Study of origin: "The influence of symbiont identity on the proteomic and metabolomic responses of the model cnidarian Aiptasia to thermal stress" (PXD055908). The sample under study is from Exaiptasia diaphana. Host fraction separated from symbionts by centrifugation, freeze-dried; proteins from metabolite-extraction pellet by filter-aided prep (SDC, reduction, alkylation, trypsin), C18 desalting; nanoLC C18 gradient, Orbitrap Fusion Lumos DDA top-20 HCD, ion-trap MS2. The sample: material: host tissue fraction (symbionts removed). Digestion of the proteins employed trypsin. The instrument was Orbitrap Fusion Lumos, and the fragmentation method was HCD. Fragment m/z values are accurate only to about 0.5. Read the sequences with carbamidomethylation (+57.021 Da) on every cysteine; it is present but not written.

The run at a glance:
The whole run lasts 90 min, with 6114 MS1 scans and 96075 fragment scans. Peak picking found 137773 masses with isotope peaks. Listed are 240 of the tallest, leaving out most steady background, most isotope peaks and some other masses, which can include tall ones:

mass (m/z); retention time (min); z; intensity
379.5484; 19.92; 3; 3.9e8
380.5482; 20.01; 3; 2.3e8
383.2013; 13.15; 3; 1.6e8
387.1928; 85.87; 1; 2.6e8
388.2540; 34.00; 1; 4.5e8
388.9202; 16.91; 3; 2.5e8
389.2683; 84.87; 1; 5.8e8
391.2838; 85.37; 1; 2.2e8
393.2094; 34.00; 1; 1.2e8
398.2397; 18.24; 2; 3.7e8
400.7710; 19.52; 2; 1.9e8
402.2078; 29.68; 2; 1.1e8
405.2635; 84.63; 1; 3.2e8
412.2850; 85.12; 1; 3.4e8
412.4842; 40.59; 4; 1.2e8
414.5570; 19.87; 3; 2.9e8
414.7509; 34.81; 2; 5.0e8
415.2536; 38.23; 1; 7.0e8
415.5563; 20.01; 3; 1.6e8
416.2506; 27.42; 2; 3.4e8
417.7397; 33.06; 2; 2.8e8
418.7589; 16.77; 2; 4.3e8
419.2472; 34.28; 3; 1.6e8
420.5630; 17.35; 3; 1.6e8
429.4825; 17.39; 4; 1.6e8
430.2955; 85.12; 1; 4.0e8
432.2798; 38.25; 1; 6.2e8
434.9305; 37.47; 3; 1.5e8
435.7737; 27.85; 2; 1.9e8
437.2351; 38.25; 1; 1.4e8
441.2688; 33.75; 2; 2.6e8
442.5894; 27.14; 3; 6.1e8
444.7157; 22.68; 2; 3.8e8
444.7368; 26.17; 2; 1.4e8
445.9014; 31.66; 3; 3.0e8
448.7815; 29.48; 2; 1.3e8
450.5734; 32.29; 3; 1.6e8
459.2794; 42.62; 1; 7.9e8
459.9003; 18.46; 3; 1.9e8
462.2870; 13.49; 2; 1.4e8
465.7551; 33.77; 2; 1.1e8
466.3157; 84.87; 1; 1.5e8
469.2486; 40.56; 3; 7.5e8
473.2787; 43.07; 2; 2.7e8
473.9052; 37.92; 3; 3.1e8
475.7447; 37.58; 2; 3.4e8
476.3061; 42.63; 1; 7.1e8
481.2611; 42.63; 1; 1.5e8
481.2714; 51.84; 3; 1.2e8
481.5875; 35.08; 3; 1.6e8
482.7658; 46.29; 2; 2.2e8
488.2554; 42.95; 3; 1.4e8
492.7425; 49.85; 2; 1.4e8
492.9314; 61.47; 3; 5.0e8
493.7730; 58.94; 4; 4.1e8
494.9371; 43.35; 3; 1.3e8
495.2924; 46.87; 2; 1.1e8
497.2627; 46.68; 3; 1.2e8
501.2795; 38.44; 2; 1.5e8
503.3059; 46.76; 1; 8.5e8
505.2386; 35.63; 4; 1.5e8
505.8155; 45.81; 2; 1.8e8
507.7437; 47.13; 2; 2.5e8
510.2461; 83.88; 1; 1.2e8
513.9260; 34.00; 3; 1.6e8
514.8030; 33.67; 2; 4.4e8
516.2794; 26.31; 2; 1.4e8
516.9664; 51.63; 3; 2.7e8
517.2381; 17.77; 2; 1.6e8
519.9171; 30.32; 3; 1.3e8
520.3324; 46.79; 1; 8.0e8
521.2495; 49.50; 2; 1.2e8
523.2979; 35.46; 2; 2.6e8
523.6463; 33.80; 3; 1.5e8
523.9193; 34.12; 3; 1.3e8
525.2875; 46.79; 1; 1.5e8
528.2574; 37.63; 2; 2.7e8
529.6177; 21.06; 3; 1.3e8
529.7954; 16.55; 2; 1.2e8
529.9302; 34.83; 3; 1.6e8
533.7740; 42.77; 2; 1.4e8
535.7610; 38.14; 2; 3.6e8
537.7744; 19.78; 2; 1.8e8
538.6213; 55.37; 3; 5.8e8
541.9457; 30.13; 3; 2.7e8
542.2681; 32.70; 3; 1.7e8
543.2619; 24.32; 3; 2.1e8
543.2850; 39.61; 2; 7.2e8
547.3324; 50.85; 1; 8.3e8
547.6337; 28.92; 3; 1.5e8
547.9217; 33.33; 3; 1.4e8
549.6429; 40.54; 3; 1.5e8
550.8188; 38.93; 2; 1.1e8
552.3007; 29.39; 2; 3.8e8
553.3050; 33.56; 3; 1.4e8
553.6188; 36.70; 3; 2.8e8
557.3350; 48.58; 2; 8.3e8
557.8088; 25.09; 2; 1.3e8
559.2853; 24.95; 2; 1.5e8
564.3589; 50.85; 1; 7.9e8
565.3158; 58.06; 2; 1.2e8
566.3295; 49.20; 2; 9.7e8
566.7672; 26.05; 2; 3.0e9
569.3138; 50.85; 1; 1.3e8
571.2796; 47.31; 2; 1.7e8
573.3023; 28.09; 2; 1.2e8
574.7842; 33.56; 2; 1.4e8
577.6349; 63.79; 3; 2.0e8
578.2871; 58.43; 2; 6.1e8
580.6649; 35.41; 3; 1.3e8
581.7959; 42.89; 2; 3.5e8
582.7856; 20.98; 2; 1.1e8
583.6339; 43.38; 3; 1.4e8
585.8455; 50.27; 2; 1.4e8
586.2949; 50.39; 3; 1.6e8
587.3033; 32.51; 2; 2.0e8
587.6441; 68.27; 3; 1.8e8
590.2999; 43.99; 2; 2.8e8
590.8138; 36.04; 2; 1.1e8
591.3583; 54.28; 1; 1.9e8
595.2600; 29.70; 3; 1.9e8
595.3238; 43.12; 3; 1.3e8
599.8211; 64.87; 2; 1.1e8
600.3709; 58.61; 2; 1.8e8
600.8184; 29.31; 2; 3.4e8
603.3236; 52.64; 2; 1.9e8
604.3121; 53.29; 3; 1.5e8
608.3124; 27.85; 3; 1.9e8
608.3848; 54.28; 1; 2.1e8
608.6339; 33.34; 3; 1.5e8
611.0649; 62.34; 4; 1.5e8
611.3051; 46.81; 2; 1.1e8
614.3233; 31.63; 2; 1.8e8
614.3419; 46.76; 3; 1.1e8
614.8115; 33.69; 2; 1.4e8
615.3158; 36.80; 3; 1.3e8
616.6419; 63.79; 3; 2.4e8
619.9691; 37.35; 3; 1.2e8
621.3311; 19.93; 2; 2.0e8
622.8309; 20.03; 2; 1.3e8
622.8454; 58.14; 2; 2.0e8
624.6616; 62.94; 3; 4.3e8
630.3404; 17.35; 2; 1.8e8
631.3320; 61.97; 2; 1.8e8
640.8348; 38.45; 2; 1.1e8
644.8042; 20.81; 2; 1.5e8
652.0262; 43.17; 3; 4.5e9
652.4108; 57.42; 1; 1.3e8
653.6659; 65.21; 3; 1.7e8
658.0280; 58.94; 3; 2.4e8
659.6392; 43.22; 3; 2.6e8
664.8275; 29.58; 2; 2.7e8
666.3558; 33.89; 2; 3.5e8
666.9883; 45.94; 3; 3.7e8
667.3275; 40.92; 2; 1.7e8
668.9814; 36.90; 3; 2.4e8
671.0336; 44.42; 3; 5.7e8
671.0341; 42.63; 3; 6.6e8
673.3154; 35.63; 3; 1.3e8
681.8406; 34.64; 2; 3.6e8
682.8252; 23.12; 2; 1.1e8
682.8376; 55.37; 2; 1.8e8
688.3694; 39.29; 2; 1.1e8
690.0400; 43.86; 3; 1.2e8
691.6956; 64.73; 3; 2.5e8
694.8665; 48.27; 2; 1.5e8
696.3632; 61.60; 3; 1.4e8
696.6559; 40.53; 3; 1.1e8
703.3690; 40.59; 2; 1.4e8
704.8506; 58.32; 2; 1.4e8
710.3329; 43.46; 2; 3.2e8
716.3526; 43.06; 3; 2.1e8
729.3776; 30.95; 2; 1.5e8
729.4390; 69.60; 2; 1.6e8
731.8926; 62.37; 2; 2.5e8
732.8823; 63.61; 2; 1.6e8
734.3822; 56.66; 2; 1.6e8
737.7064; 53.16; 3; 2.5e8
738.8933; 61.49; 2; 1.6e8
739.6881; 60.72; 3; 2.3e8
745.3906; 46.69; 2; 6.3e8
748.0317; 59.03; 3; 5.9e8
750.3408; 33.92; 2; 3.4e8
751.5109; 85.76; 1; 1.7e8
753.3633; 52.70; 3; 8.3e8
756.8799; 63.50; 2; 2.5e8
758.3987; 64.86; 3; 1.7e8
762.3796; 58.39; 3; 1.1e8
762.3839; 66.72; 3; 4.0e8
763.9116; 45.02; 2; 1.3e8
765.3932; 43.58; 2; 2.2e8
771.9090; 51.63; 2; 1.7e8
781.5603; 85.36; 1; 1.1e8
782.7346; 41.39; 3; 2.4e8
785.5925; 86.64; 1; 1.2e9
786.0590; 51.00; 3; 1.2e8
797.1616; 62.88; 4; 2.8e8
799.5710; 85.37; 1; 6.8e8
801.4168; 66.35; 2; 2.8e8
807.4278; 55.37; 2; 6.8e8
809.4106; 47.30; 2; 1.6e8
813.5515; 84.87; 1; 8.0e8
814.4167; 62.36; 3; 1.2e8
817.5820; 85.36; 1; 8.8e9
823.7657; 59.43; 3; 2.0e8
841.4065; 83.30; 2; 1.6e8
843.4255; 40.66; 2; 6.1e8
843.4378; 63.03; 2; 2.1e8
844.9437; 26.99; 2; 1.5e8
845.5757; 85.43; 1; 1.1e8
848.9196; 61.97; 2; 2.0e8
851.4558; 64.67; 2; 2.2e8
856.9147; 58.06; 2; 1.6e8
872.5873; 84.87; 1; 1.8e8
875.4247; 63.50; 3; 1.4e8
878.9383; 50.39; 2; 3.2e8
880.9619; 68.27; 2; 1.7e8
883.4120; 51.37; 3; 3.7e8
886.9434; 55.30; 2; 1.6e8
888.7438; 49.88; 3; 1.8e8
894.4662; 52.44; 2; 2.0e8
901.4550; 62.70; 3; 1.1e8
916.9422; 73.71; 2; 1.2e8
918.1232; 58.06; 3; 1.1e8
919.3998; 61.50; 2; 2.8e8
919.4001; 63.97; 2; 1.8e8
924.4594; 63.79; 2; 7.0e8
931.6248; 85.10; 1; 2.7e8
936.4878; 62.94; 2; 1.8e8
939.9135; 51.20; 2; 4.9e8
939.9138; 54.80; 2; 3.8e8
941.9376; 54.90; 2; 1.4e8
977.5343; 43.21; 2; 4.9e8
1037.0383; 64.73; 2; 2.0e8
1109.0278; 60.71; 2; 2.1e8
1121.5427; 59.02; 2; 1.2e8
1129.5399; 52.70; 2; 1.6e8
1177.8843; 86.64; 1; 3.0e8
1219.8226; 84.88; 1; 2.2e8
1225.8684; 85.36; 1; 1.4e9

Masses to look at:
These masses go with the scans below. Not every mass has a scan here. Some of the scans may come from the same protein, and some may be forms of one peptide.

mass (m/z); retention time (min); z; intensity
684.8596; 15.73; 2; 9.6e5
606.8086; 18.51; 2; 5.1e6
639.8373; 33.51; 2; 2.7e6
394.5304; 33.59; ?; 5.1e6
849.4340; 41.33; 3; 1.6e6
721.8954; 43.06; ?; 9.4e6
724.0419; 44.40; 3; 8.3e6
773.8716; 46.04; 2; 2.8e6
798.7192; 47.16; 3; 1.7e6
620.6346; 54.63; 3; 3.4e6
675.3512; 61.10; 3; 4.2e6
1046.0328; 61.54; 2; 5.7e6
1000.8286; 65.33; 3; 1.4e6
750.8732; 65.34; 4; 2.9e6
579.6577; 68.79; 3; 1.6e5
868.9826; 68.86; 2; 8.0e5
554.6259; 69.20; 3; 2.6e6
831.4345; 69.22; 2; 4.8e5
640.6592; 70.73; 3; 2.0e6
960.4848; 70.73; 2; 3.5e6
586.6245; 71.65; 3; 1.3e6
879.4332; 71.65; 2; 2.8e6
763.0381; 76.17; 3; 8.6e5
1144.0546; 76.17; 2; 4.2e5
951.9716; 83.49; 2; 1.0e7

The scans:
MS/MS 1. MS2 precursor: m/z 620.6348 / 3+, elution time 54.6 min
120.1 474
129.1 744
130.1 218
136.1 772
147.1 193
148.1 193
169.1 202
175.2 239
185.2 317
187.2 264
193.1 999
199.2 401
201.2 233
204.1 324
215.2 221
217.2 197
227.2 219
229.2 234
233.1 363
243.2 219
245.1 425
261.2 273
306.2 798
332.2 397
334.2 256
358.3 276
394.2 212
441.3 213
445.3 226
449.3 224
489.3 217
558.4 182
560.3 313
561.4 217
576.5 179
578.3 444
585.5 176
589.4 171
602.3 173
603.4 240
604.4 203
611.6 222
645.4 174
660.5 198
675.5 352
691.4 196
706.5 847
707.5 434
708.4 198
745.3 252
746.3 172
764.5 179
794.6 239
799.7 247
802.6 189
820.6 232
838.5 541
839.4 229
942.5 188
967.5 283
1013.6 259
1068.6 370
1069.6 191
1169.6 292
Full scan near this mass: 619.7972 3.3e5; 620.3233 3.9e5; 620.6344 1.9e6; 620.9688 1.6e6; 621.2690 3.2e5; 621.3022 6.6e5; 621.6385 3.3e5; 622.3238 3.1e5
Rank 1: unassigned

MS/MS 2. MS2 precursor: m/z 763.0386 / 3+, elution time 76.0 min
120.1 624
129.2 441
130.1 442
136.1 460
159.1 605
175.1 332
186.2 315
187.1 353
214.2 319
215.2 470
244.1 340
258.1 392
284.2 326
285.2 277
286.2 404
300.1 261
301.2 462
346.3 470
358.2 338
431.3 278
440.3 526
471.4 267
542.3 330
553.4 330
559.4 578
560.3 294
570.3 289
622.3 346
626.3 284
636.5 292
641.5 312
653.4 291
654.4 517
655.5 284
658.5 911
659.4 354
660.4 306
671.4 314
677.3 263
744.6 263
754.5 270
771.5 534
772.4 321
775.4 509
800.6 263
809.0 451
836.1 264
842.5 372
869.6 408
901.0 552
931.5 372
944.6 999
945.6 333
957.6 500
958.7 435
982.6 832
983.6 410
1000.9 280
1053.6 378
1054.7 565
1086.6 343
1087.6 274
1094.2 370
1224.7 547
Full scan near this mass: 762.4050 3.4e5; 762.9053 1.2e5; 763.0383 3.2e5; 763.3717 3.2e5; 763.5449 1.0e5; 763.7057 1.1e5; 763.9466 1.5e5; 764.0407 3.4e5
Rank 1: DGLGNLTPCSWEDALVNVAQK (secure, 99%)
What each peak is:
120.1 624 ?
129.2 441 ?
130.1 442 ?
136.1 460 ?
159.1 605 Imm-W
175.1 332 ?
186.2 315 ?
187.1 353 ?
214.2 319 ?
215.2 470 ?
244.1 340 ?
258.1 392 a3
284.2 326 ?
285.2 277 ?
286.2 404 b3
300.1 261 ?
301.2 462 ?
346.3 470 y3
358.2 338 ?
431.3 278 ?
440.3 526 ?
471.4 267 ?
542.3 330 ?
553.4 330 ?
559.4 578 y5
560.3 294 ?
570.3 289 b6
622.3 346 ?
626.3 284 ?
636.5 292 ?
641.5 312 ?
653.4 291 b7-H2O
654.4 517 ?
655.5 284 ?
658.5 911 y6
659.4 354 y6 isotope
660.4 306 ?
671.4 314 b7
677.3 263 ?
744.6 263 ?
754.5 270 y7-NH3
771.5 534 y7
772.4 321 y7 isotope
775.4 509 ?
800.6 263 ?
809.0 451 y14^2
836.1 264 ?
842.5 372 y8
869.6 408 ?
901.0 552 ?
931.5 372 ?
944.6 999 ?
945.6 333 ?
957.6 500 y9
958.7 435 ?
982.6 832 ?
983.6 410 ?
1000.9 280 ?
1053.6 378 ?
1054.7 565 ?
1086.6 343 y10 or y20^2
1087.6 274 ?
1094.2 370 ?
1224.7 547 ?

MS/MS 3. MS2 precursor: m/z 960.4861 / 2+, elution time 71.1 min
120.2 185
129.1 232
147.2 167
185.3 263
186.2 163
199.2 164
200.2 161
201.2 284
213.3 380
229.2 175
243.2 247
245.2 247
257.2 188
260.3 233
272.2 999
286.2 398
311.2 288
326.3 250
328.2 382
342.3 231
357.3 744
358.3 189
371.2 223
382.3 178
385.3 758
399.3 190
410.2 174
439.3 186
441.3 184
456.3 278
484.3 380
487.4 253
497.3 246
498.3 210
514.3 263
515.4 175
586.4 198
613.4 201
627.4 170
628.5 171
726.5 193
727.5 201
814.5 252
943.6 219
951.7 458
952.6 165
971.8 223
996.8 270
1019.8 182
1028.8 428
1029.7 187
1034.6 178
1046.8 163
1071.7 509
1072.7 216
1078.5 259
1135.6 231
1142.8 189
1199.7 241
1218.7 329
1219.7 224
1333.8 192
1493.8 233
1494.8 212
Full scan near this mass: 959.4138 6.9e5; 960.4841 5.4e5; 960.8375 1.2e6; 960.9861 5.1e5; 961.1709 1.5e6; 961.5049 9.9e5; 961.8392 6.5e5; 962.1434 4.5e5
Rank 1: QGAAVCDFGAESVLNLIR (secure, 99%)
What each peak is:
120.2 185 Imm-F
129.1 232 ?
147.2 167 ?
185.3 263 ?
186.2 163 ?
199.2 164 ?
200.2 161 ?
201.2 284 ?
213.3 380 ?
229.2 175 a3
243.2 247 ?
245.2 247 ?
257.2 188 b3
260.3 233 ?
272.2 999 ?
286.2 398 ?
311.2 288 b4-NH3
326.3 250 ?
328.2 382 b4
342.3 231 ?
357.3 744 ?
358.3 189 ?
371.2 223 ?
382.3 178 ?
385.3 758 ?
399.3 190 a5
410.2 174 b5-NH3
439.3 186 ?
441.3 184 ?
456.3 278 ?
484.3 380 ?
487.4 253 ?
497.3 246 y4-H2O
498.3 210 ?
514.3 263 ?
515.4 175 ?
586.4 198 ?
613.4 201 ?
627.4 170 ?
628.5 171 y5
726.5 193 ?
727.5 201 y6
814.5 252 y7
943.6 219 y8
951.7 458 p-H2O^2
952.6 165 ?
971.8 223 ?
996.8 270 ?
1019.8 182 ?
1028.8 428 ?
1029.7 187 ?
1034.6 178 ?
1046.8 163 ?
1071.7 509 y10
1072.7 216 y10 isotope
1078.5 259 ?
1135.6 231 ?
1142.8 189 ?
1199.7 241 ?
1218.7 329 y11
1219.7 224 y11 isotope
1333.8 192 y12
1493.8 233 y13
1494.8 212 y13 isotope

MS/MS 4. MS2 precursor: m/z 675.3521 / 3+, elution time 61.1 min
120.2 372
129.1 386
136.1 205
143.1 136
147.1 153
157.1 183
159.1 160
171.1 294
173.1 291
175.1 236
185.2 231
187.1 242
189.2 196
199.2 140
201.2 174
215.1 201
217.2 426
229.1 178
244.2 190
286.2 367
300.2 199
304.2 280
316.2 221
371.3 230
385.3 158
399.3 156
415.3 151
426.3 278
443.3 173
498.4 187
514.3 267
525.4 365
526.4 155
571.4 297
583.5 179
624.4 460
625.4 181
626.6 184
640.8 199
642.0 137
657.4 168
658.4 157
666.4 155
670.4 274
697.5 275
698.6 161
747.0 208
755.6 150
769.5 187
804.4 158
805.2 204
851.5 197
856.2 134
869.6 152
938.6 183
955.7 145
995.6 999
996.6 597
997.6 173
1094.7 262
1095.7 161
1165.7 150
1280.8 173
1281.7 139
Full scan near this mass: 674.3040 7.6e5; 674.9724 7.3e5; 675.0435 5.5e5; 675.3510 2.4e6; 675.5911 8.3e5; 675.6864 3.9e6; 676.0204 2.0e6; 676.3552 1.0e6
Rank 1: TDSIDVLDAVGSNIVVNHR (secure, 99%)
What each peak is:
120.2 372 ?
129.1 386 ?
136.1 205 ?
143.1 136 ?
147.1 153 ?
157.1 183 ?
159.1 160 ?
171.1 294 ?
173.1 291 ?
175.1 236 y1
185.2 231 ?
187.1 242 ?
189.2 196 a2
199.2 140 b2-H2O
201.2 174 ?
215.1 201 ?
217.2 426 b2
229.1 178 ?
244.2 190 ?
286.2 367 b3-H2O
300.2 199 ?
304.2 280 b3
316.2 221 ?
371.3 230 ?
385.3 158 ?
399.3 156 b4-H2O
415.3 151 ?
426.3 278 y3
443.3 173 ?
498.4 187 y9^2 or y14^3
514.3 267 b5-H2O
525.4 365 y4
526.4 155 y4 isotope
571.4 297 ?
583.5 179 y11^2
624.4 460 y5
625.4 181 y5 isotope
626.6 184 ?
640.8 199 y12^2
642.0 137 ?
657.4 168 ?
658.4 157 ?
666.4 155 ?
670.4 274 ?
697.5 275 y13^2
698.6 161 ?
747.0 208 y14^2
755.6 150 ?
769.5 187 ?
804.4 158 y15^2
805.2 204 ?
851.5 197 y7
856.2 134 ?
869.6 152 ?
938.6 183 y8
955.7 145 ?
995.6 999 y9
996.6 597 y9 isotope
997.6 173 ?
1094.7 262 y10
1095.7 161 y10 isotope
1165.7 150 y11
1280.8 173 y12
1281.7 139 y12 isotope

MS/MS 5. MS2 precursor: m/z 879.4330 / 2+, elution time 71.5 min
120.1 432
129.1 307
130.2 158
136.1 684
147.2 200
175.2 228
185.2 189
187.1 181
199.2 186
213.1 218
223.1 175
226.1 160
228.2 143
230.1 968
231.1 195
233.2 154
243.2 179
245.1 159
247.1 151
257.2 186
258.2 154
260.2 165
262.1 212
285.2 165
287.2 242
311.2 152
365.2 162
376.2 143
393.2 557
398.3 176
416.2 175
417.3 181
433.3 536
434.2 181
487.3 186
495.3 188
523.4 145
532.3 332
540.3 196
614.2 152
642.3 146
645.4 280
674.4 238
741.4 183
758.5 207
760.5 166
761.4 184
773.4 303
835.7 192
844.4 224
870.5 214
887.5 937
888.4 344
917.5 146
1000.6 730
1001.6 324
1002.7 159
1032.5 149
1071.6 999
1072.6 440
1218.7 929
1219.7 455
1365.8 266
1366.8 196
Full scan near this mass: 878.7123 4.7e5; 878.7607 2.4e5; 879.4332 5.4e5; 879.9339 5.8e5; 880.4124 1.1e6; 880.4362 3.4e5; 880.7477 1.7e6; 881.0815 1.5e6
Rank 1: DNYFFAINQLVGNSR (secure, 99%)
What each peak is:
120.1 432 Imm-F
129.1 307 ?
130.2 158 ?
136.1 684 Imm-Y
147.2 200 ?
175.2 228 y1
185.2 189 ?
187.1 181 ?
199.2 186 ?
213.1 218 b2-NH3
223.1 175 ?
226.1 160 ?
228.2 143 ?
230.1 968 b2
231.1 195 ?
233.2 154 ?
243.2 179 ?
245.1 159 y2-NH3
247.1 151 ?
257.2 186 ?
258.2 154 ?
260.2 165 ?
262.1 212 y2
285.2 165 ?
287.2 242 ?
311.2 152 ?
365.2 162 a3
376.2 143 y3
393.2 557 b3
398.3 176 ?
416.2 175 y4-NH3
417.3 181 ?
433.3 536 y4
434.2 181 y4 isotope
487.3 186 ?
495.3 188 ?
523.4 145 ?
532.3 332 y5
540.3 196 b4
614.2 152 ?
642.3 146 ?
645.4 280 y6
674.4 238 ?
741.4 183 b6-NH3
758.5 207 b6
760.5 166 ?
761.4 184 ?
773.4 303 y7
835.7 192 ?
844.4 224 ?
870.5 214 p-H2O^2
887.5 937 y8
888.4 344 y8 isotope
917.5 146 ?
1000.6 730 y9
1001.6 324 y9 isotope
1002.7 159 ?
1032.5 149 ?
1071.6 999 y10
1072.6 440 y10 isotope
1218.7 929 y11
1219.7 455 y11 isotope
1365.8 266 y12
1366.8 196 y12 isotope

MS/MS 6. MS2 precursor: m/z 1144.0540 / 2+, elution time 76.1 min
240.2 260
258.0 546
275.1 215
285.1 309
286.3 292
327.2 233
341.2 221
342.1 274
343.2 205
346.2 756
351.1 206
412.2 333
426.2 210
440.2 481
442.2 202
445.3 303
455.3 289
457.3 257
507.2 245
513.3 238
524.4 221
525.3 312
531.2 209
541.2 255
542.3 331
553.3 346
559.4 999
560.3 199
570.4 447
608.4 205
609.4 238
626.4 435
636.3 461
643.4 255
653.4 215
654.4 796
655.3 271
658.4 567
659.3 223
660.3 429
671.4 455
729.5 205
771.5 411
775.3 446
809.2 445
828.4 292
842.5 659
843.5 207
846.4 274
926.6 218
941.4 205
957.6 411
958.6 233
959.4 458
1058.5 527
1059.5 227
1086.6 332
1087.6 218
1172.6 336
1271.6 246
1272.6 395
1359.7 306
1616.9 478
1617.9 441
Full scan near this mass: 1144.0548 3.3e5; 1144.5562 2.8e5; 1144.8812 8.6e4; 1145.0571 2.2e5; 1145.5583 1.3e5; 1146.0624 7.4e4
The same neutral mass as scan 2, in a different charge state and at about the same time. The peaks in common include scan 2's b7, y3, y5, y6, y7, y8, y9 and y14^2.
Rank 1: DGLGNLTPCSWEDALVNVAQK (secure, 99%)
What each peak is:
240.2 260 ?
258.0 546 a3
275.1 215 y2
285.1 309 ?
286.3 292 ?
327.2 233 ?
341.2 221 ?
342.1 274 ?
343.2 205 ?
346.2 756 y3
351.1 206 ?
412.2 333 ?
426.2 210 ?
440.2 481 b5-NH3
442.2 202 ?
445.3 303 y4
455.3 289 ?
457.3 257 b5
507.2 245 ?
513.3 238 ?
524.4 221 ?
525.3 312 ?
531.2 209 ?
541.2 255 y5-H2O
542.3 331 a6 or y5-NH3
553.3 346 b6-NH3
559.4 999 y5
560.3 199 y5 isotope
570.4 447 b6
608.4 205 ?
609.4 238 ?
626.4 435 ?
636.3 461 ?
643.4 255 a7
653.4 215 b7-H2O
654.4 796 b7-NH3
655.3 271 b7-NH3 isotope
658.4 567 y6
659.3 223 y6 isotope
660.3 429 ?
671.4 455 b7
729.5 205 ?
771.5 411 y7
775.3 446 ?
809.2 445 y14^2
828.4 292 ?
842.5 659 y8
843.5 207 y8 isotope
846.4 274 ?
926.6 218 ?
941.4 205 ?
957.6 411 y9
958.6 233 y9 isotope
959.4 458 ?
1058.5 527 y19^2
1059.5 227 ?
1086.6 332 y10
1087.6 218 y10 isotope
1172.6 336 ?
1271.6 246 ?
1272.6 395 y11
1359.7 306 y12
1616.9 478 y14
1617.9 441 y14 isotope

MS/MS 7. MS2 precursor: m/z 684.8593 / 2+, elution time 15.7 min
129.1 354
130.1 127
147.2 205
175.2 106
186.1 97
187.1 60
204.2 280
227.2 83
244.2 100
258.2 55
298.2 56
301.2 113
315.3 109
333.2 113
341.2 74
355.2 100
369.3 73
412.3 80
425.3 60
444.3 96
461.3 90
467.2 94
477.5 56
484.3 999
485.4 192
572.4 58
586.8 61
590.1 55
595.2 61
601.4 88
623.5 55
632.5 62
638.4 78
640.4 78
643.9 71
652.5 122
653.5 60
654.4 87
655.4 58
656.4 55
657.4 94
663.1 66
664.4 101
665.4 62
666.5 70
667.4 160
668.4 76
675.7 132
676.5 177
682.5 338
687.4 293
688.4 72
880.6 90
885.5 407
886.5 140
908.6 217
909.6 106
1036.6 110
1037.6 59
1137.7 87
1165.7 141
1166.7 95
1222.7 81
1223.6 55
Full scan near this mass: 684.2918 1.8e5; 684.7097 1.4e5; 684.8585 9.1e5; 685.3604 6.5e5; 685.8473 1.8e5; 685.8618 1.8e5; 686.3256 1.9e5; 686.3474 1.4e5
Rank 1: RLVDPTPEQEGK (secure, 99%)
What each peak is:
129.1 354 a1
130.1 127 ?
147.2 205 y1
175.2 106 ?
186.1 97 y2-H2O
187.1 60 ?
204.2 280 y2
227.2 83 ?
244.2 100 ?
258.2 55 ?
298.2 56 ?
301.2 113 ?
315.3 109 y3-H2O
333.2 113 y3
341.2 74 ?
355.2 100 ?
369.3 73 b3
412.3 80 ?
425.3 60 ?
444.3 96 y4-NH3
461.3 90 y4
467.2 94 b4-NH3
477.5 56 ?
484.3 999 b4
485.4 192 b4 isotope
572.4 58 y5-H2O
586.8 61 ?
590.1 55 ?
595.2 61 ?
601.4 88 ?
623.5 55 ?
632.5 62 ?
638.4 78 ?
640.4 78 ?
643.9 71 ?
652.5 122 ?
653.5 60 ?
654.4 87 a6
655.4 58 ?
656.4 55 ?
657.4 94 ?
663.1 66 ?
664.4 101 b6-H2O
665.4 62 ?
666.5 70 ?
667.4 160 ?
668.4 76 ?
675.7 132 p-H2O^2
676.5 177 ?
682.5 338 b6
687.4 293 y6
688.4 72 y6 isotope
880.6 90 a8
885.5 407 y8
886.5 140 y8 isotope
908.6 217 b8
909.6 106 b8 isotope
1036.6 110 b9
1037.6 59 b9 isotope
1137.7 87 a10
1165.7 141 b10
1166.7 95 b10 isotope
1222.7 81 b11
1223.6 55 b11 isotope

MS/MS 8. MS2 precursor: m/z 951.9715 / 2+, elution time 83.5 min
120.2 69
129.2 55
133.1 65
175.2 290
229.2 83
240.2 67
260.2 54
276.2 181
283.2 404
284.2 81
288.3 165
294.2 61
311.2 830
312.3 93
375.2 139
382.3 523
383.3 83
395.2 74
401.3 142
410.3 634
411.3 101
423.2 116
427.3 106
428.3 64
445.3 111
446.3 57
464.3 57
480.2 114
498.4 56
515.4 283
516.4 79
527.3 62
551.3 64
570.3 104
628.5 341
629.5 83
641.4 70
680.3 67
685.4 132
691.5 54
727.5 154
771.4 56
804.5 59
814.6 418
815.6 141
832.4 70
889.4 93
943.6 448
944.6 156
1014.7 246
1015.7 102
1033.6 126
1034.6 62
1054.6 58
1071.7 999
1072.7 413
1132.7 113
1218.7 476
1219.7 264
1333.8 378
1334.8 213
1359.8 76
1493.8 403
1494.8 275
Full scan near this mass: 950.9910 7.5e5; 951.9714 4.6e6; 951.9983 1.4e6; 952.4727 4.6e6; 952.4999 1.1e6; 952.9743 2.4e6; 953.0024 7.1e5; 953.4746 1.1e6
Compared with scan 3, this peptide measures about 17.03 Da lighter. Shared peaks include scan 3's y5, y6, y7, y8, y10, y11, y12 and y13. Moved by the same mass: that scan's b3 to 240.2, b4 to 311.2.
Rank 1: [Gln->pyro-Glu]-QGAAVCDFGAESVLNLIR (secure, 99%)
What each peak is:
120.2 69 Imm-F
129.2 55 ?
133.1 65 ?
175.2 290 y1
229.2 83 ?
240.2 67 b3
260.2 54 ?
276.2 181 ?
283.2 404 a4
284.2 81 ?
288.3 165 y2
294.2 61 b4-NH3
311.2 830 b4
312.3 93 ?
375.2 139 ?
382.3 523 a5
383.3 83 ?
395.2 74 ?
401.3 142 y3
410.3 634 b5
411.3 101 b5 isotope
423.2 116 ?
427.3 106 ?
428.3 64 ?
445.3 111 ?
446.3 57 ?
464.3 57 ?
480.2 114 ?
498.4 56 y4-NH3
515.4 283 y4
516.4 79 y4 isotope
527.3 62 y10-H2O^2
551.3 64 ?
570.3 104 b6
628.5 341 y5
629.5 83 y5 isotope
641.4 70 ?
680.3 67 ?
685.4 132 b7
691.5 54 ?
727.5 154 y6
771.4 56 ?
804.5 59 a8
814.6 418 y7
815.6 141 y7 isotope
832.4 70 b8
889.4 93 b9
943.6 448 y8
944.6 156 y8 isotope
1014.7 246 y9
1015.7 102 y9 isotope
1033.6 126 ?
1034.6 62 ?
1054.6 58 y10-NH3
1071.7 999 y10
1072.7 413 y10 isotope
1132.7 113 ?
1218.7 476 y11
1219.7 264 y11 isotope
1333.8 378 y12
1334.8 213 y12 isotope
1359.8 76 ?
1493.8 403 y13
1494.8 275 y13 isotope

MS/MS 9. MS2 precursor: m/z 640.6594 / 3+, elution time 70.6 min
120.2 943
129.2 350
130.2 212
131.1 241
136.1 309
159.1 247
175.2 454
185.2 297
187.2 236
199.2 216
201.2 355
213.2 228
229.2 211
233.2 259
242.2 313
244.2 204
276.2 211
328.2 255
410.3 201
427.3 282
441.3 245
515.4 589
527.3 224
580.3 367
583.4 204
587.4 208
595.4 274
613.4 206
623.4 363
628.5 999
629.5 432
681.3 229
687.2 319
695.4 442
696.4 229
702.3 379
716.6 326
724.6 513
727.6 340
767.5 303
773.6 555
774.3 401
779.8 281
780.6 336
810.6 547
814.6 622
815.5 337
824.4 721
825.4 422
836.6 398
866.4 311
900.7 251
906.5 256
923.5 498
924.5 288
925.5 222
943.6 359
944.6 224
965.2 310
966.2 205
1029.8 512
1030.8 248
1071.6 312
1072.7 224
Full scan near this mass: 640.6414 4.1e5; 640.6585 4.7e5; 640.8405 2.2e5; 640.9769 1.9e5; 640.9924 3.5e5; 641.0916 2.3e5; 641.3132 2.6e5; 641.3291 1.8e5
The same neutral mass as scan 3, at another charge and at about the same time. Shared peaks include that scan's b4, y5, y6, y7, y8 and y10.
Rank 1: QGAAVCDFGAESVLNLIR (secure, 99%)
What each peak is:
120.2 943 Imm-F
129.2 350 ?
130.2 212 ?
131.1 241 ?
136.1 309 ?
159.1 247 ?
175.2 454 y1
185.2 297 ?
187.2 236 ?
199.2 216 ?
201.2 355 y3^2
213.2 228 ?
229.2 211 a3
233.2 259 ?
242.2 313 ?
244.2 204 ?
276.2 211 ?
328.2 255 b4
410.3 201 b5-NH3
427.3 282 b5
441.3 245 ?
515.4 589 y4
527.3 224 ?
580.3 367 ?
583.4 204 ?
587.4 208 b6
595.4 274 ?
613.4 206 ?
623.4 363 ?
628.5 999 y5
629.5 432 y5 isotope
681.3 229 ?
687.2 319 ?
695.4 442 ?
696.4 229 ?
702.3 379 b7
716.6 326 ?
724.6 513 ?
727.6 340 y6
767.5 303 ?
773.6 555 ?
774.3 401 ?
779.8 281 ?
780.6 336 ?
810.6 547 ?
814.6 622 y7
815.5 337 y7 isotope
824.4 721 ?
825.4 422 ?
836.6 398 ?
866.4 311 ?
900.7 251 ?
906.5 256 b9
923.5 498 ?
924.5 288 ?
925.5 222 ?
943.6 359 y8
944.6 224 y8 isotope
965.2 310 ?
966.2 205 ?
1029.8 512 ?
1030.8 248 ?
1071.6 312 y10
1072.7 224 y10 isotope

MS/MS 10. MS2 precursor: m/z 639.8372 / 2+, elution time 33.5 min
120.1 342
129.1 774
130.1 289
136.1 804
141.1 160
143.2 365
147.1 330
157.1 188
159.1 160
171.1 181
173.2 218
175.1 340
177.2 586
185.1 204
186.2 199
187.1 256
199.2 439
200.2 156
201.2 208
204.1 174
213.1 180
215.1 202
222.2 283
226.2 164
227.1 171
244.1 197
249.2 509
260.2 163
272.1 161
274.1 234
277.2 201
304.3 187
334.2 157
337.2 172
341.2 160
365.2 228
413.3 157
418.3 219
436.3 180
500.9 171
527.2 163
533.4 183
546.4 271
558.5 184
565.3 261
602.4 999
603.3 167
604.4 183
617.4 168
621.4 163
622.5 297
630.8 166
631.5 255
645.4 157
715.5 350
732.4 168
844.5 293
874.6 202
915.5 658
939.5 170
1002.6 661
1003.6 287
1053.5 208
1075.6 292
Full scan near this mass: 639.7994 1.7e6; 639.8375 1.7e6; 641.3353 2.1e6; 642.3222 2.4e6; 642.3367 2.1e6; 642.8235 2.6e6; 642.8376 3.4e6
Rank 1: IYGANDVQLTGK (secure, 99%)
What each peak is:
120.1 342 ?
129.1 774 y1-H2O
130.1 289 ?
136.1 804 Imm-Y
141.1 160 ?
143.2 365 ?
147.1 330 y1
157.1 188 ?
159.1 160 ?
171.1 181 ?
173.2 218 ?
175.1 340 ?
177.2 586 ?
185.1 204 ?
186.2 199 ?
187.1 256 y2-NH3
199.2 439 ?
200.2 156 ?
201.2 208 ?
204.1 174 y2
213.1 180 ?
215.1 202 ?
222.2 283 ?
226.2 164 ?
227.1 171 ?
244.1 197 ?
249.2 509 a2
260.2 163 ?
272.1 161 ?
274.1 234 ?
277.2 201 b2
304.3 187 ?
334.2 157 b3
337.2 172 ?
341.2 160 ?
365.2 228 ?
413.3 157 ?
418.3 219 y4
436.3 180 ?
500.9 171 ?
527.2 163 ?
533.4 183 ?
546.4 271 y5
558.5 184 ?
565.3 261 ?
602.4 999 ?
603.3 167 ?
604.4 183 ?
617.4 168 ?
621.4 163 ?
622.5 297 ?
630.8 166 p-H2O^2
631.5 255 ?
645.4 157 y6
715.5 350 ?
732.4 168 ?
844.5 293 b8-NH3
874.6 202 y8
915.5 658 ?
939.5 170 ?
1002.6 661 y10
1003.6 287 y10 isotope
1053.5 208 ?
1075.6 292 b10

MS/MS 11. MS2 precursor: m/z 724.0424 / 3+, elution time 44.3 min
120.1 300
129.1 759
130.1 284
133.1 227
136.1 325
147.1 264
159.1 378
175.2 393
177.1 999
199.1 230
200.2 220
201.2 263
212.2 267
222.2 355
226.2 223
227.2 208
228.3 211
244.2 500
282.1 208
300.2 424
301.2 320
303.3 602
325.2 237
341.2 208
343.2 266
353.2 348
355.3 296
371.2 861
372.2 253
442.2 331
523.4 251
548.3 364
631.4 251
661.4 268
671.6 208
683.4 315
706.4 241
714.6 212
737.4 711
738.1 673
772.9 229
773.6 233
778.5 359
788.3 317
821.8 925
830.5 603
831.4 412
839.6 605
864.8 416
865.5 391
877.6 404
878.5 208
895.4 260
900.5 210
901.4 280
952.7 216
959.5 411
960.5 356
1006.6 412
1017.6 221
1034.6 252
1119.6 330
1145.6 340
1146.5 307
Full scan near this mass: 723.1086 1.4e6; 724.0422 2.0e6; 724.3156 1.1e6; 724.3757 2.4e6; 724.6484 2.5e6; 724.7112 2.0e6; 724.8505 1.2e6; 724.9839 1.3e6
Rank 1: [Gln->pyro-Glu]-QSTAASPAPEKIEVFVNDKR (secure, 99%)
What each peak is:
120.1 300 Imm-F
129.1 759 ?
130.1 284 ?
133.1 227 ?
136.1 325 ?
147.1 264 ?
159.1 378 ?
175.2 393 y1
177.1 999 ?
199.1 230 b2
200.2 220 ?
201.2 263 ?
212.2 267 ?
222.2 355 ?
226.2 223 ?
227.2 208 ?
228.3 211 ?
244.2 500 ?
282.1 208 b3-H2O
300.2 424 b3
301.2 320 ?
303.3 602 y2
325.2 237 ?
341.2 208 ?
343.2 266 a4
353.2 348 b4-H2O
355.3 296 ?
371.2 861 b4
372.2 253 b4 isotope
442.2 331 b5
523.4 251 ?
548.3 364 y14^3
631.4 251 y5
661.4 268 ?
671.6 208 ?
683.4 315 ?
706.4 241 ?
714.6 212 ?
737.4 711 y12^2
738.1 673 ?
772.9 229 y13^2
773.6 233 ?
778.5 359 y6
788.3 317 ?
821.8 925 y14^2
830.5 603 ?
831.4 412 ?
839.6 605 ?
864.8 416 ?
865.5 391 ?
877.6 404 y7
878.5 208 y7 isotope
895.4 260 ?
900.5 210 y16^2
901.4 280 ?
952.7 216 ?
959.5 411 ?
960.5 356 ?
1006.6 412 y8
1017.6 221 ?
1034.6 252 ?
1119.6 330 y9
1145.6 340 ?
1146.5 307 ?

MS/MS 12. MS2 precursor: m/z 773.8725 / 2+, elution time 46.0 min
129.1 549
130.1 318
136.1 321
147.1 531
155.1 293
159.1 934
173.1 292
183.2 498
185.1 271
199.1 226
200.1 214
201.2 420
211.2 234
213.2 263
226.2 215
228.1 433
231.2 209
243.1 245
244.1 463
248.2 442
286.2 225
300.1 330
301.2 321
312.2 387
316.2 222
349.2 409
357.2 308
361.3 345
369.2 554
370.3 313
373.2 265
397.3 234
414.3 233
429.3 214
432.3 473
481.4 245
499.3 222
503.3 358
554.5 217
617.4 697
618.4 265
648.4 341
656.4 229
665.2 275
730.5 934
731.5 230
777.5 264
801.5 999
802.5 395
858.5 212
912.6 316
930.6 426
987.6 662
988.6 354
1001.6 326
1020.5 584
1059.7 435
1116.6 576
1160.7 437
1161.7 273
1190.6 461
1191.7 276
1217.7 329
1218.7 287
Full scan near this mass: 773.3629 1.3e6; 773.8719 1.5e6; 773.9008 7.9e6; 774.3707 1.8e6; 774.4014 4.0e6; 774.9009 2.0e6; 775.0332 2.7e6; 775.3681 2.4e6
Rank 1: LNEGINEEWISDK (secure, 99%)
What each peak is:
129.1 549 y1-H2O
130.1 318 ?
136.1 321 ?
147.1 531 y1
155.1 293 ?
159.1 934 Imm-W
173.1 292 ?
183.2 498 ?
185.1 271 ?
199.1 226 ?
200.1 214 ?
201.2 420 ?
211.2 234 b2-NH3
213.2 263 ?
226.2 215 ?
228.1 433 b2
231.2 209 ?
243.1 245 ?
244.1 463 ?
248.2 442 ?
286.2 225 ?
300.1 330 ?
301.2 321 ?
312.2 387 ?
316.2 222 ?
349.2 409 y3
357.2 308 b3
361.3 345 ?
369.2 554 ?
370.3 313 ?
373.2 265 ?
397.3 234 b4-NH3
414.3 233 b4
429.3 214 ?
432.3 473 ?
481.4 245 ?
499.3 222 a5
503.3 358 ?
554.5 217 ?
617.4 697 ?
618.4 265 ?
648.4 341 y5
656.4 229 ?
665.2 275 ?
730.5 934 ?
731.5 230 ?
777.5 264 y6
801.5 999 ?
802.5 395 ?
858.5 212 ?
912.6 316 ?
930.6 426 ?
987.6 662 ?
988.6 354 ?
1001.6 326 ?
1020.5 584 y8
1059.7 435 ?
1116.6 576 ?
1160.7 437 ?
1161.7 273 ?
1190.6 461 y10
1191.7 276 y10 isotope
1217.7 329 ?
1218.7 287 ?

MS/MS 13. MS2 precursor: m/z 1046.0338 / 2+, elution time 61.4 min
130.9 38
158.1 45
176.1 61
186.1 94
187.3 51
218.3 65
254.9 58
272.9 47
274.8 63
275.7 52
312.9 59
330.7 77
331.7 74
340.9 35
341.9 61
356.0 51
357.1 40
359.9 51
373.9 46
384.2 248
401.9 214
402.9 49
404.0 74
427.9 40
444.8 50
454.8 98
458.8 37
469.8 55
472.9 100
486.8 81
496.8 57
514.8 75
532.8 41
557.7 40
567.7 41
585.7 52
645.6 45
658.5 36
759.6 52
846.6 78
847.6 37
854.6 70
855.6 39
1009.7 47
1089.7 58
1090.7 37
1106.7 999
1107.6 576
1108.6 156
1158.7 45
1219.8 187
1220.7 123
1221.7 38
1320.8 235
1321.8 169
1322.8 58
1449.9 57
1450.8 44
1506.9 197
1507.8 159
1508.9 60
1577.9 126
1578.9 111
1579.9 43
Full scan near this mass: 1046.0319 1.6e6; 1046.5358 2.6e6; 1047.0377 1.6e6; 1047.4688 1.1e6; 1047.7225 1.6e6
Rank 1: ALSEIAGETLPYSNLEEVR (secure, 99%)
What each peak is:
130.9 38 ?
158.1 45 ?
176.1 61 ?
186.1 94 ?
187.3 51 ?
218.3 65 ?
254.9 58 ?
272.9 47 ?
274.8 63 ?
275.7 52 ?
312.9 59 ?
330.7 77 ?
331.7 74 ?
340.9 35 ?
341.9 61 ?
356.0 51 ?
357.1 40 ?
359.9 51 ?
373.9 46 ?
384.2 248 ?
401.9 214 ?
402.9 49 ?
404.0 74 ?
427.9 40 ?
444.8 50 ?
454.8 98 ?
458.8 37 ?
469.8 55 ?
472.9 100 ?
486.8 81 ?
496.8 57 ?
514.8 75 ?
532.8 41 ?
557.7 40 ?
567.7 41 ?
585.7 52 ?
645.6 45 y5
658.5 36 ?
759.6 52 y6
846.6 78 y7
847.6 37 y7 isotope
854.6 70 b9-H2O
855.6 39 b9-H2O isotope
1009.7 47 y8
1089.7 58 y9-NH3
1090.7 37 y9-NH3 isotope
1106.7 999 y9
1107.6 576 y9 isotope
1108.6 156 ?
1158.7 45 ?
1219.8 187 y10
1220.7 123 y10 isotope
1221.7 38 ?
1320.8 235 y11
1321.8 169 y11 isotope
1322.8 58 ?
1449.9 57 y12
1450.8 44 y12 isotope
1506.9 197 y13
1507.8 159 y13 isotope
1508.9 60 ?
1577.9 126 y14
1578.9 111 y14 isotope
1579.9 43 ?

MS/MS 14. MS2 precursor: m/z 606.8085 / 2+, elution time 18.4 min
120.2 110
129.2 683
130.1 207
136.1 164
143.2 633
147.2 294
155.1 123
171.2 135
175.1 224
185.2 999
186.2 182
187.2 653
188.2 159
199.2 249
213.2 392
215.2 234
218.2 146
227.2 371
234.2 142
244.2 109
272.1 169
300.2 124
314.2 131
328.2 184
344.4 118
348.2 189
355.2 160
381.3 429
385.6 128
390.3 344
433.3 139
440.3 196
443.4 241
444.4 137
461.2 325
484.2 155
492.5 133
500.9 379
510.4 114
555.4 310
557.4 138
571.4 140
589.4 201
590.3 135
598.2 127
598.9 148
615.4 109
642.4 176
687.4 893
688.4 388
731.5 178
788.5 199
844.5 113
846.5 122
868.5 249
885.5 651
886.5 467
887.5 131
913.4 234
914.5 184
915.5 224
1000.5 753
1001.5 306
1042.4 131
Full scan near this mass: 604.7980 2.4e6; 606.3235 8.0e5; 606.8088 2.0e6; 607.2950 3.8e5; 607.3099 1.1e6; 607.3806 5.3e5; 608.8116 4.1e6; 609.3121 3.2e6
Against scan 7, the neutral mass is about 156.10 Da lighter. The peaks in common include scan 7's y1, y4, y6 and y8. Shifted by that mass: that scan's b3 to 213.2 (b2 here), b4 to 328.2 (b3 here).
Rank 1: LVDPTPEQEGK (secure, 99%)
What each peak is:
120.2 110 ?
129.2 683 y1-H2O
130.1 207 ?
136.1 164 ?
143.2 633 ?
147.2 294 y1
155.1 123 ?
171.2 135 ?
175.1 224 ?
185.2 999 a2
186.2 182 ?
187.2 653 y2-NH3
188.2 159 ?
199.2 249 ?
213.2 392 b2
215.2 234 ?
218.2 146 ?
227.2 371 ?
234.2 142 ?
244.2 109 ?
272.1 169 ?
300.2 124 a3
314.2 131 ?
328.2 184 b3
344.4 118 y6^2
348.2 189 ?
355.2 160 ?
381.3 429 ?
385.6 128 ?
390.3 344 ?
433.3 139 ?
440.3 196 ?
443.4 241 y8^2
444.4 137 ?
461.2 325 y4
484.2 155 ?
492.5 133 ?
500.9 379 y9^2
510.4 114 ?
555.4 310 ?
557.4 138 ?
571.4 140 ?
589.4 201 ?
590.3 135 y5
598.2 127 ?
598.9 148 ?
615.4 109 ?
642.4 176 ?
687.4 893 y6
688.4 388 y6 isotope
731.5 178 ?
788.5 199 y7
844.5 113 ?
846.5 122 ?
868.5 249 ?
885.5 651 y8
886.5 467 y8 isotope
887.5 131 ?
913.4 234 ?
914.5 184 ?
915.5 224 ?
1000.5 753 y9
1001.5 306 y9 isotope
1042.4 131 ?

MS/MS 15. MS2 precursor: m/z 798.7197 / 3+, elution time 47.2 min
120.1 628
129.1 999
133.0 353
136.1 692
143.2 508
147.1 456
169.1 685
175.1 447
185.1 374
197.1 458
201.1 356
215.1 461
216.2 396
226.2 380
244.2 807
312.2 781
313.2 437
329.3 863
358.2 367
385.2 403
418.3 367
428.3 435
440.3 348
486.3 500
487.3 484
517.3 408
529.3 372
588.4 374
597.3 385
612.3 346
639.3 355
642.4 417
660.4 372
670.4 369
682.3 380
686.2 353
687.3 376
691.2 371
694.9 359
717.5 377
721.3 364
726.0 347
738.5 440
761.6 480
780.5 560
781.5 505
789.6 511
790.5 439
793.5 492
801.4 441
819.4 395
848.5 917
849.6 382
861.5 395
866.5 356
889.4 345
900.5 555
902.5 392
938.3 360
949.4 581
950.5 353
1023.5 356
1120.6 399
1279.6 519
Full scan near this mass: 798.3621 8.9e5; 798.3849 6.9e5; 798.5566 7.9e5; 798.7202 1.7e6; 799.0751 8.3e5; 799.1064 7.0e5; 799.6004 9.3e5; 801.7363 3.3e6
Rank 1: no peptide assigned

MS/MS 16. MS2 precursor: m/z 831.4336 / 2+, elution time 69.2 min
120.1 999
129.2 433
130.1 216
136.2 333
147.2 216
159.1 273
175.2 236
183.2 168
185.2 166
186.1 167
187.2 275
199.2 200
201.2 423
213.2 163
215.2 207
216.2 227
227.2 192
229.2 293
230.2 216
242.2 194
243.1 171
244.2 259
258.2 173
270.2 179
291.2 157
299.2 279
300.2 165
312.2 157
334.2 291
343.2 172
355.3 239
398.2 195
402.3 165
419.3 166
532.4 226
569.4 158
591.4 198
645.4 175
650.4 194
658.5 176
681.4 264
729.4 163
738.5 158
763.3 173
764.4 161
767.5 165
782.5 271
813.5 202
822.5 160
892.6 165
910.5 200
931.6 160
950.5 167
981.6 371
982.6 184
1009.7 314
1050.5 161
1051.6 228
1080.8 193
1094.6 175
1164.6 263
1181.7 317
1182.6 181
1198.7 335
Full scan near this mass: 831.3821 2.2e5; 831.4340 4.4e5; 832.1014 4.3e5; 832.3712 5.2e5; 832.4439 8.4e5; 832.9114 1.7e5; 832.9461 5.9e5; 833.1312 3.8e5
Rank 1: AN[Deamidated]FFSLAQHLIQGSK (secure, 98%)
What each peak is:
120.1 999 Imm-F
129.2 433 y1-H2O
130.1 216 ?
136.2 333 ?
147.2 216 y1
159.1 273 a2
175.2 236 ?
183.2 168 ?
185.2 166 ?
186.1 167 ?
187.2 275 b2
199.2 200 ?
201.2 423 ?
213.2 163 ?
215.2 207 ?
216.2 227 y2-H2O
227.2 192 ?
229.2 293 ?
230.2 216 ?
242.2 194 ?
243.1 171 ?
244.2 259 ?
258.2 173 ?
270.2 179 ?
291.2 157 y3
299.2 279 ?
300.2 165 ?
312.2 157 ?
334.2 291 b3
343.2 172 ?
355.3 239 ?
398.2 195 ?
402.3 165 ?
419.3 166 y4
532.4 226 y5
569.4 158 ?
591.4 198 y11^2
645.4 175 y6
650.4 194 ?
658.5 176 ?
681.4 264 b6
729.4 163 ?
738.5 158 y13^2
763.3 173 ?
764.4 161 ?
767.5 165 ?
782.5 271 y7
813.5 202 ?
822.5 160 p-H2O^2
892.6 165 y8-H2O
910.5 200 y8
931.6 160 ?
950.5 167 ?
981.6 371 y9
982.6 184 y9 isotope
1009.7 314 ?
1050.5 161 ?
1051.6 228 ?
1080.8 193 ?
1094.6 175 y10
1164.6 263 y11-NH3
1181.7 317 y11
1182.6 181 y11 isotope
1198.7 335 ?

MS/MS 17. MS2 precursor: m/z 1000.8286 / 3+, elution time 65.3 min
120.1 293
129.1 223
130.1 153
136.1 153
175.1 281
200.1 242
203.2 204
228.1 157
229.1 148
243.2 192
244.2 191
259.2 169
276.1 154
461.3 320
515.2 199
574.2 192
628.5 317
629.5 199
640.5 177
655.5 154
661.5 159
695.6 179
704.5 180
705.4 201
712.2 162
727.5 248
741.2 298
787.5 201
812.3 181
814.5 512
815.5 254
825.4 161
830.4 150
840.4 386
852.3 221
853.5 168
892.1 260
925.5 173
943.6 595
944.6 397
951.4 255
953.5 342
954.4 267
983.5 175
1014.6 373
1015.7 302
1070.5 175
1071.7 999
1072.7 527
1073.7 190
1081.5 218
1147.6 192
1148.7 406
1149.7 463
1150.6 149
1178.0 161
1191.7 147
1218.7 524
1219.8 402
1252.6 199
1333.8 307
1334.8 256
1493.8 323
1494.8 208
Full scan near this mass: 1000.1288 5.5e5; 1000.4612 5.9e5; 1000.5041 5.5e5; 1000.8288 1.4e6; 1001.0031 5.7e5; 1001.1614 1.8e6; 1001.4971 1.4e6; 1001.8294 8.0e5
Relative to scan 3, the neutral mass is about 1080.51 Da heavier. The peaks in common include that scan's y5, y6, y7, y8, y10, y11, y12 and y13.
Rank 1: SDEEIEHIKQGAAVCDFGAESVLNLIR (secure, 99%)
What each peak is:
120.1 293 Imm-F
129.1 223 ?
130.1 153 ?
136.1 153 ?
175.1 281 y1 or a2
200.1 242 ?
203.2 204 b2
228.1 157 ?
229.1 148 ?
243.2 192 ?
244.2 191 ?
259.2 169 ?
276.1 154 ?
461.3 320 b4
515.2 199 ?
574.2 192 b5
628.5 317 y5
629.5 199 ?
640.5 177 ?
655.5 154 ?
661.5 159 ?
695.6 179 ?
704.5 180 ?
705.4 201 ?
712.2 162 ?
727.5 248 y6
741.2 298 ?
787.5 201 ?
812.3 181 ?
814.5 512 y7
815.5 254 y7 isotope
825.4 161 b15-H2O^2
830.4 150 ?
840.4 386 b7
852.3 221 ?
853.5 168 ?
892.1 260 b16^2
925.5 173 a8 or y8-H2O
943.6 595 y8
944.6 397 y8 isotope
951.4 255 ?
953.5 342 b8
954.4 267 b8 isotope
983.5 175 ?
1014.6 373 y9
1015.7 302 y9 isotope
1070.5 175 ?
1071.7 999 y10
1072.7 527 y10 isotope
1073.7 190 ?
1081.5 218 b9 or y20^2
1147.6 192 ?
1148.7 406 ?
1149.7 463 y21^2
1150.6 149 ?
1178.0 161 ?
1191.7 147 b10-H2O
1218.7 524 y11
1219.8 402 y11 isotope
1252.6 199 ?
1333.8 307 y12
1334.8 256 y12 isotope
1493.8 323 y13
1494.8 208 y13 isotope

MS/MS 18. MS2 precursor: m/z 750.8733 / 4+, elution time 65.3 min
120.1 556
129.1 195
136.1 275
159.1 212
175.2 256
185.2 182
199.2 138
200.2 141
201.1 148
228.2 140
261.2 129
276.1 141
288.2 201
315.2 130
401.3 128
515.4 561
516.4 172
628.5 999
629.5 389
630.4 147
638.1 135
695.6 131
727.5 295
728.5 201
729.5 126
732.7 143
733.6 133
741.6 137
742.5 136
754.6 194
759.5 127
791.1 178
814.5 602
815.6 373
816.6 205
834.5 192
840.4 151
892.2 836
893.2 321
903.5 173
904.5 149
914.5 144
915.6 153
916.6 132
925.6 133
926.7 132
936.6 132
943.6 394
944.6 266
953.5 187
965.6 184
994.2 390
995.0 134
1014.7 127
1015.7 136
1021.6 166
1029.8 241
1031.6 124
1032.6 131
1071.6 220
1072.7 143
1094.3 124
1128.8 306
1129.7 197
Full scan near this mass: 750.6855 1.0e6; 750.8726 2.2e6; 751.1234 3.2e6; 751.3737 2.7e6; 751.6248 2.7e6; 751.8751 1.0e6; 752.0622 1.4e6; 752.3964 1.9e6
The same neutral mass as scan 17, in a different charge state and at about the same time. The peaks in common include that scan's b8, b16^2, y5, y6, y7, y8, y9 and y10.
Rank 1: SDEEIEHIKQGAAVCDFGAESVLNLIR (secure, 99%)
What each peak is:
120.1 556 Imm-F
129.1 195 ?
136.1 275 ?
159.1 212 ?
175.2 256 y1
185.2 182 ?
199.2 138 ?
200.2 141 ?
201.1 148 ?
228.2 140 ?
261.2 129 ?
276.1 141 ?
288.2 201 y2
315.2 130 ?
401.3 128 y3
515.4 561 y4
516.4 172 y4 isotope
628.5 999 y5
629.5 389 y5 isotope
630.4 147 ?
638.1 135 ?
695.6 131 ?
727.5 295 y6
728.5 201 ?
729.5 126 ?
732.7 143 ?
733.6 133 ?
741.6 137 ?
742.5 136 ?
754.6 194 b14^2
759.5 127 ?
791.1 178 ?
814.5 602 y7
815.6 373 y7 isotope
816.6 205 ?
834.5 192 b15^2
840.4 151 b7
892.2 836 b16^2
893.2 321 ?
903.5 173 ?
904.5 149 ?
914.5 144 ?
915.6 153 ?
916.6 132 ?
925.6 133 y8-H2O
926.7 132 ?
936.6 132 ?
943.6 394 y8
944.6 266 y8 isotope
953.5 187 b8
965.6 184 b17^2
994.2 390 b18^2
995.0 134 ?
1014.7 127 y9
1015.7 136 ?
1021.6 166 ?
1029.8 241 ?
1031.6 124 ?
1032.6 131 ?
1071.6 220 y10
1072.7 143 y10 isotope
1094.3 124 b20^2
1128.8 306 b21-H2O^2
1129.7 197 ?

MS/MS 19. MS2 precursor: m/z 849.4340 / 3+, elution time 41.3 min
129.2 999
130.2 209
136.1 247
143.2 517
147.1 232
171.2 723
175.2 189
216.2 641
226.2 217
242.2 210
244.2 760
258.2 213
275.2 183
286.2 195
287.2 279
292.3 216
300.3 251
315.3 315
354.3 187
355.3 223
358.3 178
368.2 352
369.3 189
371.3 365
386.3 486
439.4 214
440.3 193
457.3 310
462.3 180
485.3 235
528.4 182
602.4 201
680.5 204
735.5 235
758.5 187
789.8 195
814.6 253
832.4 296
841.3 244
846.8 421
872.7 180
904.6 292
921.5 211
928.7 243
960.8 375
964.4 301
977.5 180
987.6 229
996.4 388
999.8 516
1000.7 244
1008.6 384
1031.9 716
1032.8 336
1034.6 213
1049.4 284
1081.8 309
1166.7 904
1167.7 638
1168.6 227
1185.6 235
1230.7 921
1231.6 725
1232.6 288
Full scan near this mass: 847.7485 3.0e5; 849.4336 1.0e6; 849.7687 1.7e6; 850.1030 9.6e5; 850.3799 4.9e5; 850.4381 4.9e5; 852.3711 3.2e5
Rank 1: VASQVAALDIGYKPGVNNM[Oxidation]TEQPK (secure, 99%)
What each peak is:
129.2 999 y1-H2O
130.2 209 ?
136.1 247 Imm-Y
143.2 517 a2
147.1 232 y1
171.2 723 b2
175.2 189 ?
216.2 641 ?
226.2 217 y2-H2O
242.2 210 ?
244.2 760 y2
258.2 213 b3
275.2 183 ?
286.2 195 ?
287.2 279 ?
292.3 216 ?
300.3 251 ?
315.3 315 ?
354.3 187 y3-H2O
355.3 223 y3-NH3
358.3 178 a4
368.2 352 b4-H2O
369.3 189 ?
371.3 365 ?
386.3 486 b4
439.4 214 ?
440.3 193 ?
457.3 310 ?
462.3 180 ?
485.3 235 b5
528.4 182 a6
602.4 201 y5
680.5 204 ?
735.5 235 ?
758.5 187 ?
789.8 195 y14^2
814.6 253 ?
832.4 296 ?
841.3 244 ?
846.8 421 y15^2
872.7 180 ?
904.6 292 ?
921.5 211 ?
928.7 243 ?
960.8 375 y17^2
964.4 301 ?
977.5 180 y8
987.6 229 ?
996.4 388 y18^2
999.8 516 ?
1000.7 244 ?
1008.6 384 b11-NH3
1031.9 716 y19^2
1032.8 336 ?
1034.6 213 ?
1049.4 284 ?
1081.8 309 ?
1166.7 904 ?
1167.7 638 ?
1168.6 227 ?
1185.6 235 ?
1230.7 921 y11
1231.6 725 y11 isotope
1232.6 288 ?

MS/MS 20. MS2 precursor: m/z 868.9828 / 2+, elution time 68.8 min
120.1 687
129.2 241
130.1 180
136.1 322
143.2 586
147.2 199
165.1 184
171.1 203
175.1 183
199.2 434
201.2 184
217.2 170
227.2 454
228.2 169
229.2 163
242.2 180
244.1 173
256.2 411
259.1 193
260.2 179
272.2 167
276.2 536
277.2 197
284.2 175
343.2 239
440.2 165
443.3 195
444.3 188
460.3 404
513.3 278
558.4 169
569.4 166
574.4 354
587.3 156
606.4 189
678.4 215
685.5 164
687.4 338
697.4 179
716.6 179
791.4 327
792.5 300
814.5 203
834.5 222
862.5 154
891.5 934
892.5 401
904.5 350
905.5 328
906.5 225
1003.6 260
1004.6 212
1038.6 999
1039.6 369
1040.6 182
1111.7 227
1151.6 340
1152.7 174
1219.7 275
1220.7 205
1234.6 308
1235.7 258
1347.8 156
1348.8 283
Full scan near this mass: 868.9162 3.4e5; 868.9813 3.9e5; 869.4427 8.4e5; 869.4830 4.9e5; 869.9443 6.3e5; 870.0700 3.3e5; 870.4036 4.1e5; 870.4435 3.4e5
Rank 1: ILYGASEVLNAAQFLK (secure, 99%)
What each peak is:
120.1 687 Imm-F
129.2 241 y1-H2O
130.1 180 ?
136.1 322 Imm-Y
143.2 586 ?
147.2 199 y1
165.1 184 ?
171.1 203 ?
175.1 183 ?
199.2 434 a2
201.2 184 ?
217.2 170 ?
227.2 454 b2
228.2 169 ?
229.2 163 ?
242.2 180 y2-H2O
244.1 173 ?
256.2 411 ?
259.1 193 ?
260.2 179 y2
272.2 167 ?
276.2 536 ?
277.2 197 ?
284.2 175 ?
343.2 239 ?
440.2 165 ?
443.3 195 ?
444.3 188 ?
460.3 404 ?
513.3 278 ?
558.4 169 ?
569.4 166 ?
574.4 354 ?
587.3 156 b6-H2O
606.4 189 y5
678.4 215 ?
685.5 164 ?
687.4 338 ?
697.4 179 ?
716.6 179 ?
791.4 327 y7
792.5 300 ?
814.5 203 ?
834.5 222 ?
862.5 154 ?
891.5 934 ?
892.5 401 ?
904.5 350 y8
905.5 328 ?
906.5 225 ?
1003.6 260 y9
1004.6 212 y9 isotope
1038.6 999 ?
1039.6 369 ?
1040.6 182 ?
1111.7 227 ?
1151.6 340 ?
1152.7 174 ?
1219.7 275 y11
1220.7 205 y11 isotope
1234.6 308 ?
1235.7 258 ?
1347.8 156 y13
1348.8 283 ?

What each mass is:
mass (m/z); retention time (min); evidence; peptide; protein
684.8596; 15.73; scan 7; RLVDPTPEQEGK; Aquaporin-3 (A0A913Y9F0)
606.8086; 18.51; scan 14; LVDPTPEQEGK; Aquaporin-3 (A0A913Y9F0)
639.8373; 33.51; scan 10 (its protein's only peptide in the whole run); IYGANDVQLTGK; Sulfatase N-terminal domain-containing protein (A0A913YAZ6) (rests on one peptide)
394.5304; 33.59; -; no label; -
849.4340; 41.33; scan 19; VASQVAALDIGYKPGVNNM[Oxidation]TEQPK; NADH-ubiquinone oxidoreductase 75 kDa subunit, mitochondrial (A0A913Y037)
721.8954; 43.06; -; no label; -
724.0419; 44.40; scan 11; [Gln->pyro-Glu]-QSTAASPAPEKIEVFVNDKR; NADH-ubiquinone oxidoreductase 75 kDa subunit, mitochondrial (A0A913Y037)
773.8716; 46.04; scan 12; LNEGINEEWISDK; NADH-ubiquinone oxidoreductase 75 kDa subunit, mitochondrial (A0A913Y037)
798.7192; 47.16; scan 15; no label; -
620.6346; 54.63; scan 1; no label; -
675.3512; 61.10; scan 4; TDSIDVLDAVGSNIVVNHR; NADH-ubiquinone oxidoreductase 75 kDa subunit, mitochondrial (A0A913Y037)
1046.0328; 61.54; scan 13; ALSEIAGETLPYSNLEEVR; NADH-ubiquinone oxidoreductase 75 kDa subunit, mitochondrial (A0A913Y037)
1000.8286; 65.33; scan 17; SDEEIEHIKQGAAVCDFGAESVLNLIR; Creatinase N-terminal domain-containing protein (A0A913XC17)
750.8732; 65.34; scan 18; SDEEIEHIKQGAAVCDFGAESVLNLIR; Creatinase N-terminal domain-containing protein (A0A913XC17)
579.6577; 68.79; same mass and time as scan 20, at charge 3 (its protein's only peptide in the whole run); ILYGASEVLNAAQFLK; Uncharacterized protein (A0A913WVS5) (rests on one peptide)
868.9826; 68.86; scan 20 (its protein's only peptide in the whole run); ILYGASEVLNAAQFLK; Uncharacterized protein (A0A913WVS5) (rests on one peptide)
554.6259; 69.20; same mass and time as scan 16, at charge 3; AN[Deamidated]FFSLAQHLIQGSK; NADH-ubiquinone oxidoreductase 75 kDa subunit, mitochondrial (A0A913Y037)
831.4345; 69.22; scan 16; AN[Deamidated]FFSLAQHLIQGSK; NADH-ubiquinone oxidoreductase 75 kDa subunit, mitochondrial (A0A913Y037)
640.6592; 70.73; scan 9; QGAAVCDFGAESVLNLIR; Creatinase N-terminal domain-containing protein (A0A913XC17)
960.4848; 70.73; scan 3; QGAAVCDFGAESVLNLIR; Creatinase N-terminal domain-containing protein (A0A913XC17)
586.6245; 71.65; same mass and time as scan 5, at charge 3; DNYFFAINQLVGNSR; Creatinase N-terminal domain-containing protein (A0A913XC17)
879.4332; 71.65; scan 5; DNYFFAINQLVGNSR; Creatinase N-terminal domain-containing protein (A0A913XC17)
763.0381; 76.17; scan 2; DGLGNLTPCSWEDALVNVAQK; NADH-ubiquinone oxidoreductase 75 kDa subunit, mitochondrial (A0A913Y037)
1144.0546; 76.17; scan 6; DGLGNLTPCSWEDALVNVAQK; NADH-ubiquinone oxidoreductase 75 kDa subunit, mitochondrial (A0A913Y037)
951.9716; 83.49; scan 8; [Gln->pyro-Glu]-QGAAVCDFGAESVLNLIR; Creatinase N-terminal domain-containing protein (A0A913XC17)

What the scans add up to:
- Scans 2, 4, 6, 11, 12, 13, 16 and 19: 7 peptides of NADH-ubiquinone oxidoreductase 75 kDa subunit, mitochondrial (A0A913Y037). These scans cover residues 28-47, 267-285, 296-308, 328-348, 538-561, 643-661 and 680-694 of its 735 residues.
- Scans 3, 5, 8, 9, 17 and 18: 3 peptides of Creatinase N-terminal domain-containing protein (A0A913XC17). These scans cover residues 132-146 and 187-213 of its 264 residues.
- Scans 7 and 14: 2 peptides of Aquaporin-3 (A0A913Y9F0). These scans cover residues 286-297 of its 305 residues.